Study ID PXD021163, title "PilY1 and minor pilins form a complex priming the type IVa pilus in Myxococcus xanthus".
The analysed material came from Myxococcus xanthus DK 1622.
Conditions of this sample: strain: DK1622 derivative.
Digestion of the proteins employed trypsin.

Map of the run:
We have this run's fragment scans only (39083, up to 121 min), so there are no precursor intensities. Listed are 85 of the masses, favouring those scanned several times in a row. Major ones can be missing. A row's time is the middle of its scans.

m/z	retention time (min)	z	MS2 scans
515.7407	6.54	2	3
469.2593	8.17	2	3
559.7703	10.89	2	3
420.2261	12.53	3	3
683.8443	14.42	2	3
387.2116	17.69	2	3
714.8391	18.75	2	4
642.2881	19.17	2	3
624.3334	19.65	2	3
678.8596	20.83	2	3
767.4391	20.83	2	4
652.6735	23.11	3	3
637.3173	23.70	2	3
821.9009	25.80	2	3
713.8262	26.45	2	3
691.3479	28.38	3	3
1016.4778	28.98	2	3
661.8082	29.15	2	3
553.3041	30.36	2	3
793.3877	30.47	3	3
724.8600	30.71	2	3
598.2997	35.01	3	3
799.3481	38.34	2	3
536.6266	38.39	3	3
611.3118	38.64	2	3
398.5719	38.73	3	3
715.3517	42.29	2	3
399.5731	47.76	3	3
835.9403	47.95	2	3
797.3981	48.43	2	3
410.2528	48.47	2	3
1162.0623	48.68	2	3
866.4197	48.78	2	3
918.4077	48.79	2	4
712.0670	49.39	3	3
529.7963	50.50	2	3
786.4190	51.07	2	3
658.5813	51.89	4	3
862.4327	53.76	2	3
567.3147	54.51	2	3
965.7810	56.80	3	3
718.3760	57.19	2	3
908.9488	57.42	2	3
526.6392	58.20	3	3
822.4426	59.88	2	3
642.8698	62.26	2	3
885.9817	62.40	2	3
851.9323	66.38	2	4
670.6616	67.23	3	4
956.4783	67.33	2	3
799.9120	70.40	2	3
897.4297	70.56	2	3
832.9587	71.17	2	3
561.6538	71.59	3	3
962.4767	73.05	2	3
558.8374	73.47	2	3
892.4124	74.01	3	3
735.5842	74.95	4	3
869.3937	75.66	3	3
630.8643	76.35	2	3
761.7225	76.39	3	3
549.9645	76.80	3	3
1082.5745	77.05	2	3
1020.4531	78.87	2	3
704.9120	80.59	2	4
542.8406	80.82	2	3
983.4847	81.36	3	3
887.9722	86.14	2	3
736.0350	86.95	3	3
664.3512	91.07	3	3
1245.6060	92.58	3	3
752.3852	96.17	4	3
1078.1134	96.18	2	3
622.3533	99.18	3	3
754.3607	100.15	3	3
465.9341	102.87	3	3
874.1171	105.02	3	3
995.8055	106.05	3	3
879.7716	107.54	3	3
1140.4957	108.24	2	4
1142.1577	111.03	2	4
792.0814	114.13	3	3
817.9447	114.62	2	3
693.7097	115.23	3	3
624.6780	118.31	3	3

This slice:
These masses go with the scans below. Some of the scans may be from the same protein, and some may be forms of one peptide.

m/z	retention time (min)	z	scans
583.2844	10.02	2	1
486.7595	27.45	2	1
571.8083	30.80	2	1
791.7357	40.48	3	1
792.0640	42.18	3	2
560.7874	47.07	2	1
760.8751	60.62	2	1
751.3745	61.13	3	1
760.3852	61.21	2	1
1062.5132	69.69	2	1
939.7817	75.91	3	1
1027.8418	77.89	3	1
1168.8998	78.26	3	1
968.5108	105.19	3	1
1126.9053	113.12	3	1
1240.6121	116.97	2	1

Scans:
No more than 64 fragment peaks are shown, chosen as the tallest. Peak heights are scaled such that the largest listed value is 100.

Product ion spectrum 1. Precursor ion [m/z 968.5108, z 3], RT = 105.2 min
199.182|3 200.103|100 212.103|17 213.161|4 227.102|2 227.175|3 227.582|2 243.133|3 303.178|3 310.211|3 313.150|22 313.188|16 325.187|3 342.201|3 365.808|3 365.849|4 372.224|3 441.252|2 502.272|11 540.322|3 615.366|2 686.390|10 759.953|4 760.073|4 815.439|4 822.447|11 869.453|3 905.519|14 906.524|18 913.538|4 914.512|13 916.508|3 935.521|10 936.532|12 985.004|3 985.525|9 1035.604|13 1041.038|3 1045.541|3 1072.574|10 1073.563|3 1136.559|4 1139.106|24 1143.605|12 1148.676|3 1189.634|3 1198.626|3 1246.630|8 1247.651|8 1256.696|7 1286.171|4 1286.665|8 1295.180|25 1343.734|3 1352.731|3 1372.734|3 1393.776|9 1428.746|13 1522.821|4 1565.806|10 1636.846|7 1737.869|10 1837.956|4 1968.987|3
Annotated peaks: -
Top candidate: no confident match
Several fragments fit a peptide of similar m/z: AQLPDTPVLMVTAHGDIASAVEAIQAGAR, 3+, precursor 968.18. Ions: b2 200.10, y3 303.18, b3 313.19, y5 502.27, y7 686.39, y8 815.44, b9 935.52, y11 1072.57, y12 1143.61, y13 1256.70, y15 1428.75, y16 1565.81, y17 1636.85

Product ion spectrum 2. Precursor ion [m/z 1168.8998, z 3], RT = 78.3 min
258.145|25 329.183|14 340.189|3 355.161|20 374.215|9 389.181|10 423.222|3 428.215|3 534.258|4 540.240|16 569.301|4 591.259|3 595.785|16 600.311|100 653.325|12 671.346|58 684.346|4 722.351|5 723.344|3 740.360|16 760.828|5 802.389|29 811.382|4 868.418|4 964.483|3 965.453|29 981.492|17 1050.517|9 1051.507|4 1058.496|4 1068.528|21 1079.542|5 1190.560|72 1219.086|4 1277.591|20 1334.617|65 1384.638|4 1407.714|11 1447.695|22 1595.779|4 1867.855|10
Annotated peaks: -
Top candidate: not identified

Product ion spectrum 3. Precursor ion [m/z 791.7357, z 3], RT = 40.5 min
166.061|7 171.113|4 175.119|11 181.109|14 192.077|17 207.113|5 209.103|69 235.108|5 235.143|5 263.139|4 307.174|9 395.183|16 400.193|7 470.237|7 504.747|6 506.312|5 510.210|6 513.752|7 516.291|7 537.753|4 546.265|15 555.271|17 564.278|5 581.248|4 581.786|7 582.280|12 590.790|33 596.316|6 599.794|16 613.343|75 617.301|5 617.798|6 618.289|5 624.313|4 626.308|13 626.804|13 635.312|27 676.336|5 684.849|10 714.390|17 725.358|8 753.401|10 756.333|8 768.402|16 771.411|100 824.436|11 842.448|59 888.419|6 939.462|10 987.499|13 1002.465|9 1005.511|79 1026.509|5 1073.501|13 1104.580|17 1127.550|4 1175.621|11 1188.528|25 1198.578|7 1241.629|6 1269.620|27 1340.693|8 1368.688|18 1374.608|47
Annotated peaks: {"175.12": "y1 +R", "516.29": "y6", "613.34": "y7 +P", "307.17": "y7++", "714.39": "y8 +T", "771.41": "y9 +G", "842.45": "y10 +A", "1005.51": "y11 +Y", "1104.58": "y12 +V", "1175.62": "y13 +A", "987.50": "y22++", "400.19": "b3 +NER", "768.40": "b7", "939.46": "b9 +GN", "470.24": "b9++", "513.75": "b10++ +S", "1127.55": "b11 +T", "564.28": "b11++", "1198.58": "b12 +A", "599.79": "b12++", "1269.62": "b13 +A", "635.31": "b13++", "1368.69": "b14 +V", "684.85": "b14++", "596.32": "y7-NH3", "753.40": "y9-H2O", "824.44": "y10-H2O", "504.75": "b10-H2O++", "555.27": "b11-H2O++", "590.79": "b12-H2O++", "626.31": "b13-H2O++", "626.80": "b13-NH3++", "676.34": "b14-NH3++", "1241.63": "a13", "1340.69": "a14", "171.11": "int. GI", "207.11": "int. YA-CO", "235.11": "int. YA", "235.14": "int. VY-CO", "263.14": "int. VY"}
Top candidate: NERPTGIGNSTAAVYAGTPGAGGVR (almost certain)
Source protein: Lipoprotein (MXAN_7000, Q1CWW0)

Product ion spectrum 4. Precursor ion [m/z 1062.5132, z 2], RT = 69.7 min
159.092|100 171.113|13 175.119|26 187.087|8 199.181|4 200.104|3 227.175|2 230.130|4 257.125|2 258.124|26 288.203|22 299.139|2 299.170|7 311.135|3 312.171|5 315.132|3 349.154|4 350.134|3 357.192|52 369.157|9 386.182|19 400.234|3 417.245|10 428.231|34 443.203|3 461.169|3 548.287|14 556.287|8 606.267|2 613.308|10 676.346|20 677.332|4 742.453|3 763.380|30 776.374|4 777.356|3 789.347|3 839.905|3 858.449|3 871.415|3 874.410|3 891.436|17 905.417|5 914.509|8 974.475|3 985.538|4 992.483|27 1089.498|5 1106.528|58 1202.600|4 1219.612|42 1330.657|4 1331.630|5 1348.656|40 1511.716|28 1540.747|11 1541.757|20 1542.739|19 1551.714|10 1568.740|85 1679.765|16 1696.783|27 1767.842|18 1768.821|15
Annotated peaks: {"175.12": "y1 +R", "288.20": "y2 +L", "417.25": "y3 +E", "548.29": "y4 +M", "676.35": "y6 +GA", "763.38": "y7 +S", "891.44": "y8 +Q", "992.48": "y9 +T", "1106.53": "y10 +N", "1219.61": "y11 +L", "1348.66": "y12 +E", "1511.72": "y13 +Y", "1568.74": "y14 +G", "1696.78": "y15 +Q", "1767.84": "y16 +A", "171.11": "b2 +AV", "357.19": "b3 +W", "428.23": "b4 +A", "556.29": "b5 +Q", "613.31": "b6 +G", "776.37": "b7 +Y", "905.42": "b8 +E", "874.41": "y8-NH3", "974.48": "y9-H2O", "1089.50": "y10-NH3", "1331.63": "y12-NH3", "1551.71": "y14-NH3", "1679.77": "y15-NH3", "839.91": "y15-H2O++", "400.23": "a4", "200.10": "int. AQ", "230.13": "int. WA-CO", "257.13": "int. AQG", "258.12": "int. WA", "349.15": "int. QGY", "350.13": "int. GYE", "386.18": "int. WAQ", "443.20": "int. WAQG", "159.09": "W immonium"}
Top candidate: AVWAQGYELNTQSGAMELR (almost certain)
Source protein: Oligopeptide transporter, OPT family (MXAN_3356, Q1D720)

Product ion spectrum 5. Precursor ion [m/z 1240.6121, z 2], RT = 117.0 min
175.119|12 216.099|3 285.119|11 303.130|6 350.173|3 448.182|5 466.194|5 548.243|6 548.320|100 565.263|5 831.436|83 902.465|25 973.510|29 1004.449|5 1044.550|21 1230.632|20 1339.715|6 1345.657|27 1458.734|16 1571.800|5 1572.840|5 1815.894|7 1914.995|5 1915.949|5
Annotated peaks: -
Top candidate: none found

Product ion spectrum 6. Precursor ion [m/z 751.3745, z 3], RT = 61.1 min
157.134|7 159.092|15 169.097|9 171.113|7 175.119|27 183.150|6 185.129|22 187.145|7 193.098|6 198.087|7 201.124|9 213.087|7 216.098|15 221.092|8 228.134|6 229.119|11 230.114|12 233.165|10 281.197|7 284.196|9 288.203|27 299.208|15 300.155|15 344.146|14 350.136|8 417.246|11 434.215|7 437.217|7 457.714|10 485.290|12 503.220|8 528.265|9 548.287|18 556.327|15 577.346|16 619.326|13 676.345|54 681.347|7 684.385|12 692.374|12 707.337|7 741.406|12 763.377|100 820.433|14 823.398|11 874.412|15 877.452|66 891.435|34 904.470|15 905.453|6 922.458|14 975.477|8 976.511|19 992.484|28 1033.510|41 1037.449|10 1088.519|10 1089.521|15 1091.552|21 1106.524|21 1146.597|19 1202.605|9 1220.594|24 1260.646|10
Relative to scan 4, the neutral mass is about 128.09 Da heavier. Recurring here: that scan's y2, y3, y4, y6, y7, y8, y9 and y10. Shifted by that mass: that scan's b2 to 299.21 (b3 here), b3 to 485.29 (b4 here), b4 to 556.33 (b5 here), b5 to 684.39 (b6 here), b6 to 741.41 (b7 here).
Annotated peaks: {"175.12": "y1 +R", "288.20": "y2 +L", "417.25": "y3 +E", "548.29": "y4 +M", "619.33": "y5 +A", "676.35": "y6 +G", "763.38": "y7 +S", "891.44": "y8 +Q", "992.48": "y9 +T", "1106.52": "y10 +N", "299.21": "b3 +KAV", "485.29": "b4 +W", "556.33": "b5 +A", "684.39": "b6 +Q", "741.41": "b7 +G", "904.47": "b8 +Y", "1033.51": "b9 +E", "1146.60": "b10 +L", "1260.65": "b11 +N", "681.35": "b12++ +T", "874.41": "y8-NH3", "437.22": "y8-H2O++", "1088.52": "y10-H2O", "281.20": "b3-H2O", "171.11": "int. AV", "193.10": "int. GY-CO", "198.09": "int. NT-H2O", "216.10": "int. NT", "221.09": "int. GY", "228.13": "int. LN", "230.11": "int. TQ", "350.14": "int. GYE", "159.09": "W immonium"}
Top candidate: KAVWAQGYELNTQSGAMELR (almost certain)
Source protein: Oligopeptide transporter, OPT family (MXAN_3356, Q1D720)

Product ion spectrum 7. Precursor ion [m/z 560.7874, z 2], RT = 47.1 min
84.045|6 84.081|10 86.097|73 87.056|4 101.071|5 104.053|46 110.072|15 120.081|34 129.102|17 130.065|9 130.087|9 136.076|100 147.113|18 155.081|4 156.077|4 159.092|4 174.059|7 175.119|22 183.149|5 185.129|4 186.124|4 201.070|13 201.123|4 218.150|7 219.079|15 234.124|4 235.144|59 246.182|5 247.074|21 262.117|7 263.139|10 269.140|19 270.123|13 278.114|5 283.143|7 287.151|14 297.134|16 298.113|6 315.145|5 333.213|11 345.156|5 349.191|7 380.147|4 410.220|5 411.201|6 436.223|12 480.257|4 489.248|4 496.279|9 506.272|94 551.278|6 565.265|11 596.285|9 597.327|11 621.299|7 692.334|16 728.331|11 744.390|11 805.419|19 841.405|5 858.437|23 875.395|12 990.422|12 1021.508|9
Annotated peaks: {"147.11": "y1 +K", "246.18": "y2 +V", "333.21": "y3 +S", "496.28": "y4 +Y", "597.33": "y5 +T", "744.39": "y6 +F", "858.44": "y7 +N", "1021.51": "y8 +Y", "263.14": "b2 +VY", "875.40": "b7", "129.10": "y1-H2O", "130.09": "y1-NH3", "841.41": "y7-NH3", "235.14": "a2", "349.19": "a3", "84.08": "K-NH3 immonium", "87.06": "N immonium", "120.08": "F immonium", "136.08": "Y immonium"}
Top candidate: VYNFTYSVK (almost certain)
Source protein: Lipoprotein (MXAN_7000, Q1CWW0)
Another precursor seems to contribute: MDFYESMAK, 2+, precursor 561.24. Ions: y2 218.15, b2 247.07, y4 436.22, y5 565.27, y6 728.33, y8 990.42

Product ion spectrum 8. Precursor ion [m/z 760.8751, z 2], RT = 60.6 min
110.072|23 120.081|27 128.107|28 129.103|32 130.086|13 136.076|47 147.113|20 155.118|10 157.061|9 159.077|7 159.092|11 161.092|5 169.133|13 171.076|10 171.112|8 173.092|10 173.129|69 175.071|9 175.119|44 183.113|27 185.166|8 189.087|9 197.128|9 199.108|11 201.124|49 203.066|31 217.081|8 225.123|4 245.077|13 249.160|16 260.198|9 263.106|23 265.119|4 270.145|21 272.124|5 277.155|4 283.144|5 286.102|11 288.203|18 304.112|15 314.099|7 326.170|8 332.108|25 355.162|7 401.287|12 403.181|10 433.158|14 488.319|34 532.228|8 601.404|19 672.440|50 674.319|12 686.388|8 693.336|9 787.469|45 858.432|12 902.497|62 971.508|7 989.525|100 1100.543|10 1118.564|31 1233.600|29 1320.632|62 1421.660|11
Annotated peaks: {"175.12": "y1 +R", "288.20": "y2 +L", "401.29": "y3 +L", "488.32": "y4 +S", "601.40": "y5 +L", "672.44": "y6 +A", "787.47": "y7 +D", "902.50": "y8 +N(deam)", "989.53": "y9 +S", "1118.56": "y10 +E", "1233.60": "y11 +D", "1320.63": "y12 +S", "1421.66": "y13 +T", "201.12": "b2 +VT", "403.18": "b4 +SD", "532.23": "b5 +E", "971.51": "y9-H2O", "183.11": "b2-H2O", "270.15": "b3-H2O", "173.13": "a2", "161.09": "int. TS-CO", "171.08": "int. TS-H2O", "175.07": "int. SD-CO", "189.09": "int. TS", "203.07": "int. SD", "217.08": "int. ES", "245.08": "int. DE", "286.10": "int. TSD-H2O", "304.11": "int. TSD", "314.10": "int. SDE-H2O", "332.11": "int. SDE", "433.16": "int. TSDE"}
Top candidate: VTSDESN(deam)DALSLLR (almost certain)
Source protein: Lipoprotein (MXAN_7000, Q1CWW0)

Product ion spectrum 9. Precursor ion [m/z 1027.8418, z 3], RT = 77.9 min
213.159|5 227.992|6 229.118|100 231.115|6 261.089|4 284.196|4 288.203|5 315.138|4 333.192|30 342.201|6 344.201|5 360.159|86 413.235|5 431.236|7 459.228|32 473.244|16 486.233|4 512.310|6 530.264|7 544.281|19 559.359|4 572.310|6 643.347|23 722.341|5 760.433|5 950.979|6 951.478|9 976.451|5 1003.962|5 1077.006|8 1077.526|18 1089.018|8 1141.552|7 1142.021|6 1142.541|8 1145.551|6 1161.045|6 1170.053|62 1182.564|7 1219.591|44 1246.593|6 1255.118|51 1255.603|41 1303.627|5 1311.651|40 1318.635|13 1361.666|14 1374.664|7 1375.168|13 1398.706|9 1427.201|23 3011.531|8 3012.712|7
Annotated peaks: -
Top candidate: no reliable match

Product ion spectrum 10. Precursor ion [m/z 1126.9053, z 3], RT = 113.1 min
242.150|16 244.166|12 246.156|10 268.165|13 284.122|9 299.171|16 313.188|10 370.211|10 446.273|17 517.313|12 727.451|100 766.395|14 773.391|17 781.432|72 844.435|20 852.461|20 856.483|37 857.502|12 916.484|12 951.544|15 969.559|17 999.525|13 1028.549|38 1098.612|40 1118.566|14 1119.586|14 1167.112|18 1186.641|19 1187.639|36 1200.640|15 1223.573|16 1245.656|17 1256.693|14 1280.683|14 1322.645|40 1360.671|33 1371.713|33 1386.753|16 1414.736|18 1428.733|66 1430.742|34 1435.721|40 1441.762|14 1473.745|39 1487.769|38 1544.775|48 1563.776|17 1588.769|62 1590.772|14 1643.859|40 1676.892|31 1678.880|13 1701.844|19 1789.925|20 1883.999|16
Annotated peaks: {"446.27": "y4", "517.31": "y5 +A", "727.45": "y7 +PL", "856.48": "y8 +E", "969.56": "y9 +L", "1098.61": "y10 +E", "1256.69": "y12 +GT", "1371.71": "y13 +D", "1428.73": "y14 +G", "1588.77": "y15 +C(cam)", "1701.84": "y16 +L", "1028.55": "y19++ +IQL", "1200.64": "y23++", "766.40": "b6", "1223.57": "b11", "1322.65": "b12 +V", "1435.72": "b13 +I", "1563.78": "b14 +Q", "1676.89": "b15 +L", "1789.93": "b16 +L", "951.54": "y9-H2O", "773.39": "b14-H2O++", "242.15": "int. IQ"}
Top candidate: ELYGFRPDSASVIQLLC(cam)GDGTELEPLAGTLR with an M+1 precursor (almost certain)
Source protein: Permease (MXAN_1605, Q1DBW6)

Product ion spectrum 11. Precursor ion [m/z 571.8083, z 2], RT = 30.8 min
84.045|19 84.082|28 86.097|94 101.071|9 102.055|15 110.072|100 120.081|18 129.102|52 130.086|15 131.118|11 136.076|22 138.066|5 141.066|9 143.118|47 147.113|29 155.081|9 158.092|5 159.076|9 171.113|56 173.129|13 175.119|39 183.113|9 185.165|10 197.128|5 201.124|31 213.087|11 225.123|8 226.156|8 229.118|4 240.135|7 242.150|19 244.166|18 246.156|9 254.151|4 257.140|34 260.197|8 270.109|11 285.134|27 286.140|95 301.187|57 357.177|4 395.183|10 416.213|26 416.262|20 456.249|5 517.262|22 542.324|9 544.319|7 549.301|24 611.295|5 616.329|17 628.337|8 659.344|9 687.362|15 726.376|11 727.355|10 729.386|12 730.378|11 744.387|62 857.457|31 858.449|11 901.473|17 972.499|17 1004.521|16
Annotated peaks: {"147.11": "y1 +K", "244.17": "y2 +P", "301.19": "y3 +G", "416.21": "y4 +D", "517.26": "y5 +T", "616.33": "y6 +V", "687.36": "y7 +A", "744.39": "y8 +G", "972.50": "y10 +DL", "171.11": "b2 +VA", "286.14": "b3 +D", "456.25": "b5 +LG", "129.10": "y1-H2O", "130.09": "y1-NH3", "226.16": "y2-H2O", "726.38": "y8-H2O", "727.36": "y8-NH3", "143.12": "a2", "155.08": "int. GP", "173.13": "int. VT-CO", "183.11": "int. VT-H2O", "201.12": "int. VT", "229.12": "int. DL", "242.15": "int. LGA", "270.11": "int. DGP", "357.18": "int. ADLG", "84.08": "K-NH3 immonium", "86.10": "L/I immonium"}
Top candidate: VADLGAVTDGPK (almost certain)
Source protein: Oligopeptide transporter, OPT family (MXAN_3356, Q1D720)

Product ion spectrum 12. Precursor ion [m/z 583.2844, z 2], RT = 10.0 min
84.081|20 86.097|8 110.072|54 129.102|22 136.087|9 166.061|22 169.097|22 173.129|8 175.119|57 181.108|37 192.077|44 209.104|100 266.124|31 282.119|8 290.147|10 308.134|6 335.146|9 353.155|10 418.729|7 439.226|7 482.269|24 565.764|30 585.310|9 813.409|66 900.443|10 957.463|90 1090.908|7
Annotated peaks: {"175.12": "y1 +R", "290.15": "y2 +D", "813.41": "y7", "900.44": "y8 +S", "957.46": "y9 +G", "209.10": "b2 +AH", "266.12": "b3 +G", "353.16": "b4 +S", "335.15": "b4-H2O", "181.11": "a2", "282.12": "int. HGS", "86.10": "L/I immonium", "110.07": "H immonium"}
Top candidate: AHGSPPISEDR (almost certain)
Source protein: Oligopeptide transporter, OPT family (MXAN_3356, Q1D720)

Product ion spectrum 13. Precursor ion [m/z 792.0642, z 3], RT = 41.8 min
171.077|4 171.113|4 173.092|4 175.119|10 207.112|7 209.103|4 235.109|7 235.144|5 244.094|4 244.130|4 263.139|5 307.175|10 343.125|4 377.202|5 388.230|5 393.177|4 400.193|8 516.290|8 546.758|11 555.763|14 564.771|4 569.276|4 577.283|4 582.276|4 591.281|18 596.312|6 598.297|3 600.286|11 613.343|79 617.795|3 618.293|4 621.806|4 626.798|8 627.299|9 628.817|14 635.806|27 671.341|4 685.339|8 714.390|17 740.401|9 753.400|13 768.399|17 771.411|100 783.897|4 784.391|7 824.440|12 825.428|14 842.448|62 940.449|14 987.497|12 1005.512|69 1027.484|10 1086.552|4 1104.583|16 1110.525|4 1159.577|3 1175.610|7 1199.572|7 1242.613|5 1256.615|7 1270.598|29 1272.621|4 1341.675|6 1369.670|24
Against scan 3, this peptide measures about 0.99 Da heavier. The peaks in common include that scan's y7, y7++, y8, y9, y10, y11, y12 and y13. Shifted by that mass, divided by the ion's charge: that scan's b9 to 940.45, b11++ to 564.77, b12 to 1199.57, b12++ to 600.29, b13 to 1270.60.
Annotated peaks: {"175.12": "y1 +R", "388.23": "y4 +GGV", "516.29": "y6 +GA", "613.34": "y7 +P", "307.18": "y7++", "714.39": "y8 +T", "771.41": "y9 +G", "842.45": "y10 +A", "1005.51": "y11 +Y", "1104.58": "y12 +V", "1175.61": "y13 +A", "244.09": "b2 +NE", "400.19": "b3 +R", "598.30": "b5 +PT", "768.40": "b7 +GI", "825.43": "b8 +G", "940.45": "b9 +N(deam)", "1027.48": "b10 +S", "564.77": "b11++ +T", "1199.57": "b12 +A", "600.29": "b12++", "1270.60": "b13 +A", "635.81": "b13++", "1369.67": "b14 +V", "685.34": "b14++", "596.31": "y7-NH3", "753.40": "y9-H2O", "377.20": "y9-H2O++", "824.44": "y10-H2O", "987.50": "y11-H2O", "1110.53": "b11-H2O", "555.76": "b11-H2O++", "591.28": "b12-H2O++", "626.80": "b13-H2O++", "627.30": "b13-NH3++", "740.40": "a7", "1242.61": "a13", "1341.68": "a14", "171.11": "int. GI", "173.09": "int. TA", "207.11": "int. YA-CO", "235.11": "int. YA", "235.14": "int. VY-CO", "244.13": "int. TAA", "263.14": "int. VY", "393.18": "int. YAGT"}
Top candidate: NERPTGIGN(deam)STAAVYAGTPGAGGVR (almost certain)
Source protein: Lipoprotein (MXAN_7000, Q1CWW0)

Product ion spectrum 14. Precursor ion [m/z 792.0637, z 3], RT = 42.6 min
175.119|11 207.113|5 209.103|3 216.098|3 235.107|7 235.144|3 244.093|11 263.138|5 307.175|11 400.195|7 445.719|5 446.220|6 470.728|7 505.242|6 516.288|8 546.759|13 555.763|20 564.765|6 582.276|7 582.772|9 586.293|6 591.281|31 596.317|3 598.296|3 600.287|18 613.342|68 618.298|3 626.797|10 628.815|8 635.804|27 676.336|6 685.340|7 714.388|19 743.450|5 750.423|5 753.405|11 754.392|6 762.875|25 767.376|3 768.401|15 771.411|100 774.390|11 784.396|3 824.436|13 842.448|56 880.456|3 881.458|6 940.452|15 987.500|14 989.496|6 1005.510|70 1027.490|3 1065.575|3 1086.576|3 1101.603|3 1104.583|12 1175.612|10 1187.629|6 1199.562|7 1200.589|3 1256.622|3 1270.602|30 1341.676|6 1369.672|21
The same precursor as scan 13. Shared peaks include scan 13's y7, y7++, y8, y9, y10, y11, y12 and y13.
Annotated peaks: {"175.12": "y1 +R", "516.29": "y6", "613.34": "y7 +P", "307.18": "y7++", "714.39": "y8 +T", "771.41": "y9 +G", "842.45": "y10 +A", "1005.51": "y11 +Y", "1104.58": "y12 +V", "1175.61": "y13 +A", "244.09": "b2 +NE", "400.20": "b3 +R", "598.30": "b5 +PT", "768.40": "b7 +GI", "940.45": "b9 +GN(deam)", "470.73": "b9++", "1027.49": "b10 +S", "564.77": "b11++ +T", "1199.56": "b12 +A", "600.29": "b12++", "1270.60": "b13 +A", "635.80": "b13++", "1369.67": "b14 +V", "685.34": "b14++", "596.32": "y7-NH3", "753.41": "y9-H2O", "754.39": "y9-NH3", "824.44": "y10-H2O", "987.50": "y11-H2O", "1086.58": "y12-H2O", "505.24": "b10-H2O++", "555.76": "b11-H2O++", "591.28": "b12-H2O++", "626.80": "b13-H2O++", "676.34": "b14-H2O++", "216.10": "a2", "1341.68": "a14", "207.11": "int. YA-CO", "235.11": "int. YA", "235.14": "int. VY-CO", "263.14": "int. VY"}
Top candidate: NERPTGIGN(deam)STAAVYAGTPGAGGVR (almost certain)
Source protein: Lipoprotein (MXAN_7000, Q1CWW0)

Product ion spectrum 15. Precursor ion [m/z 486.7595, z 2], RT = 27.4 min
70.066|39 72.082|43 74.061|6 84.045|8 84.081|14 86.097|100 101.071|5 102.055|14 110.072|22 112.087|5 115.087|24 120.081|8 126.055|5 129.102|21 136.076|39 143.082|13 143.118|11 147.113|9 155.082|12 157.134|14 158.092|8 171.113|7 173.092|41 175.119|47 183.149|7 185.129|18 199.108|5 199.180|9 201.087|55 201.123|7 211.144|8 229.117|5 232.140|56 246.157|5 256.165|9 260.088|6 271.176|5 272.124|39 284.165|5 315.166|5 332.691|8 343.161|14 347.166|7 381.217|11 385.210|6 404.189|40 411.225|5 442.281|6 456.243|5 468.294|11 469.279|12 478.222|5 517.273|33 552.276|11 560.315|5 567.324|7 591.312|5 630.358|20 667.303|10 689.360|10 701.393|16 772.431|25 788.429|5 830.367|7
Annotated peaks: {"175.12": "y1 +R", "232.14": "y2 +G", "347.17": "y3 +N(deam)", "404.19": "y4 +G", "517.27": "y5 +L", "630.36": "y6 +L", "701.39": "y7 +A", "772.43": "y8 +A", "201.09": "b2 +AE", "272.12": "b3 +A", "343.16": "b4 +A", "456.24": "b5 +L", "158.09": "y1-NH3", "173.09": "a2", "315.17": "a4", "115.09": "int. AA-CO", "143.08": "int. AA", "143.12": "int. LG-CO", "157.13": "int. AL-CO", "171.11": "int. LG", "185.13": "int. AL", "256.17": "int. AAL", "385.21": "int. EAAL", "84.05": "E-H2O immonium", "86.10": "L/I immonium", "102.06": "E immonium", "112.09": "R-NH3 immonium"}
Top candidate: AEAALLGN(deam)GR (almost certain)
Source protein: Lipoprotein (MXAN_7000, Q1CWW0)

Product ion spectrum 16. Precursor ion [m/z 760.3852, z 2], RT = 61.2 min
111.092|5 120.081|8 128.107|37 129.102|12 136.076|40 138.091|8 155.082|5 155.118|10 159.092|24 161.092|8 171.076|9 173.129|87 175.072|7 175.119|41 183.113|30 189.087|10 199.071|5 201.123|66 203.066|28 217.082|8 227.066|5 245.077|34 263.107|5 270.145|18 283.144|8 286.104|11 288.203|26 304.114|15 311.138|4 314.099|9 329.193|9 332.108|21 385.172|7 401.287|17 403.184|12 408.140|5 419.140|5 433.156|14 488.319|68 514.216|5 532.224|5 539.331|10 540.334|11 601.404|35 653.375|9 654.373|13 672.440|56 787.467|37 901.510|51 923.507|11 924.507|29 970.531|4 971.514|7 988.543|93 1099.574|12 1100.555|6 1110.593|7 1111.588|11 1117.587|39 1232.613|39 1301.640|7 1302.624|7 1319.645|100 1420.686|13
Relative to scan 8, the neutral mass is about 0.98 Da lighter. Shared peaks include scan 8's b5, y1, y2, y3, y4, y5, y6 and y7. Moved by the same mass: scan 8's y8 to 901.51, y9 to 988.54, y10 to 1117.59, y11 to 1232.61, y12 to 1319.65.
Annotated peaks: {"175.12": "y1 +R", "288.20": "y2 +L", "401.29": "y3 +L", "488.32": "y4 +S", "601.40": "y5 +L", "672.44": "y6 +A", "787.47": "y7 +D", "901.51": "y8 +N", "988.54": "y9 +S", "1117.59": "y10 +E", "1232.61": "y11 +D", "1319.65": "y12 +S", "1420.69": "y13 +T", "201.12": "b2 +VT", "403.18": "b4 +SD", "532.22": "b5 +E", "970.53": "y9-H2O", "971.51": "y9-NH3", "1099.57": "y10-H2O", "1100.56": "y10-NH3", "1301.64": "y12-H2O", "1302.62": "y12-NH3", "183.11": "b2-H2O", "270.15": "b3-H2O", "385.17": "b4-H2O", "514.22": "b5-H2O", "173.13": "a2", "161.09": "int. TS-CO", "171.08": "int. TS-H2O", "175.07": "int. SD-CO", "189.09": "int. TS", "199.07": "int. ES-H2O", "203.07": "int. SD", "217.08": "int. ES", "286.10": "int. TSD-H2O", "304.11": "int. TSD", "314.10": "int. SDE-H2O", "332.11": "int. SDE", "419.14": "int. SDES", "433.16": "int. TSDE"}
Top candidate: VTSDESNDALSLLR (almost certain)
Source protein: Lipoprotein (MXAN_7000, Q1CWW0)
Another precursor seems to contribute: EDYWGNVNPIGPR, 2+, precursor 758.86. Ions: b2 245.08, y3 329.19, b3 408.14, y5 539.33, y6 653.38, y9 923.51

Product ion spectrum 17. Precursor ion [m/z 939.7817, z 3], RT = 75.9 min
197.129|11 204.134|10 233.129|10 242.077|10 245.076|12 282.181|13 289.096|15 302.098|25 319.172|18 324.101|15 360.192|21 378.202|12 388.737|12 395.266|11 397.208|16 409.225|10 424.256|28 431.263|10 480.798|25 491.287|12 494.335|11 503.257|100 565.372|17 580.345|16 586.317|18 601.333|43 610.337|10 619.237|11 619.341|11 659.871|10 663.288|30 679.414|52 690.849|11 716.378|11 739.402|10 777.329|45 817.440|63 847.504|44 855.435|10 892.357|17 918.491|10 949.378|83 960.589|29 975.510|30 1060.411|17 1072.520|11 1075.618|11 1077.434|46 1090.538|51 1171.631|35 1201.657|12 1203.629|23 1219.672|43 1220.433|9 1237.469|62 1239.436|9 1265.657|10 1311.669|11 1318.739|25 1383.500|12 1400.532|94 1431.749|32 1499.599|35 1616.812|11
Annotated peaks: {"319.17": "y3 +GSR", "503.26": "y5 +PS", "663.29": "y6 +C(cam)", "777.33": "y7 +N", "892.36": "y8 +D", "949.38": "y9 +G", "1077.43": "y10 +Q", "1237.47": "y11 +C(cam)", "619.24": "y11++", "1400.53": "y12 +Y", "1499.60": "y13 +V", "197.13": "b2 +VP", "494.34": "b5 +ALL", "565.37": "b6 +A", "679.41": "b7 +N", "847.50": "b9 +PA", "960.59": "b10 +I", "1075.62": "b11 +D", "1219.67": "b13 +SG", "1318.74": "b14 +V", "1060.41": "y10-NH3", "1220.43": "y11-NH3", "1383.50": "y12-NH3", "1201.66": "b13-H2O", "282.18": "int. PAL", "289.10": "int. C(cam)Q", "324.10": "int. YC(cam)", "395.27": "int. PALL", "397.21": "int. PAID", "580.35": "int. PALLAN"}
Top candidate: VPALLANPAIDSGVVYC(cam)QGDNC(cam)PSGSR (highly likely)
Source protein: Lipoprotein (MXAN_7000, Q1CWW0)

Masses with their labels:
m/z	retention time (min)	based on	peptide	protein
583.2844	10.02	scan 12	AHGSPPISEDR	Oligopeptide transporter, OPT family (Q1D720)
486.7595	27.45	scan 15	AEAALLGN(deam)GR	Lipoprotein (Q1CWW0)
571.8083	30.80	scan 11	VADLGAVTDGPK	Oligopeptide transporter, OPT family (Q1D720)
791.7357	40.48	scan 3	NERPTGIGNSTAAVYAGTPGAGGVR	Lipoprotein (Q1CWW0)
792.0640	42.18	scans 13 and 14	NERPTGIGN(deam)STAAVYAGTPGAGGVR	Lipoprotein (Q1CWW0)
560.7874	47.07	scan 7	VYNFTYSVK	Lipoprotein (Q1CWW0)
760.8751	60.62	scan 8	VTSDESN(deam)DALSLLR	Lipoprotein (Q1CWW0)
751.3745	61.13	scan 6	KAVWAQGYELNTQSGAMELR	Oligopeptide transporter, OPT family (Q1D720)
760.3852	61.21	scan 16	VTSDESNDALSLLR	Lipoprotein (Q1CWW0)
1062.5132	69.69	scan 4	AVWAQGYELNTQSGAMELR	Oligopeptide transporter, OPT family (Q1D720)
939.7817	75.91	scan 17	VPALLANPAIDSGVVYC(cam)QGDNC(cam)PSGSR	Lipoprotein (Q1CWW0)
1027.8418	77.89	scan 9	unassigned	-
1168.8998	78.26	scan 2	unassigned	-
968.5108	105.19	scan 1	unassigned	-
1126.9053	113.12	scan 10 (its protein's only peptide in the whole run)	ELYGFRPDSASVIQLLC(cam)GDGTELEPLAGTLR with an M+1 precursor	Permease (Q1DBW6) (rests on one peptide)
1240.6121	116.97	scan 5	unassigned	-

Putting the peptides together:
- Scans 3, 7, 8, 13, 14, 15, 16 and 17: 5 peptides of Lipoprotein (MXAN_7000, Q1CWW0). These scans cover residues 69-93, 283-296, 316-334 and 349-375 of its 384 residues.
- Scans 4, 6, 11 and 12: 4 peptides of Oligopeptide transporter, OPT family (MXAN_3356, Q1D720). These scans cover residues 2-12, 535-554 and 579-590 of its 821 residues.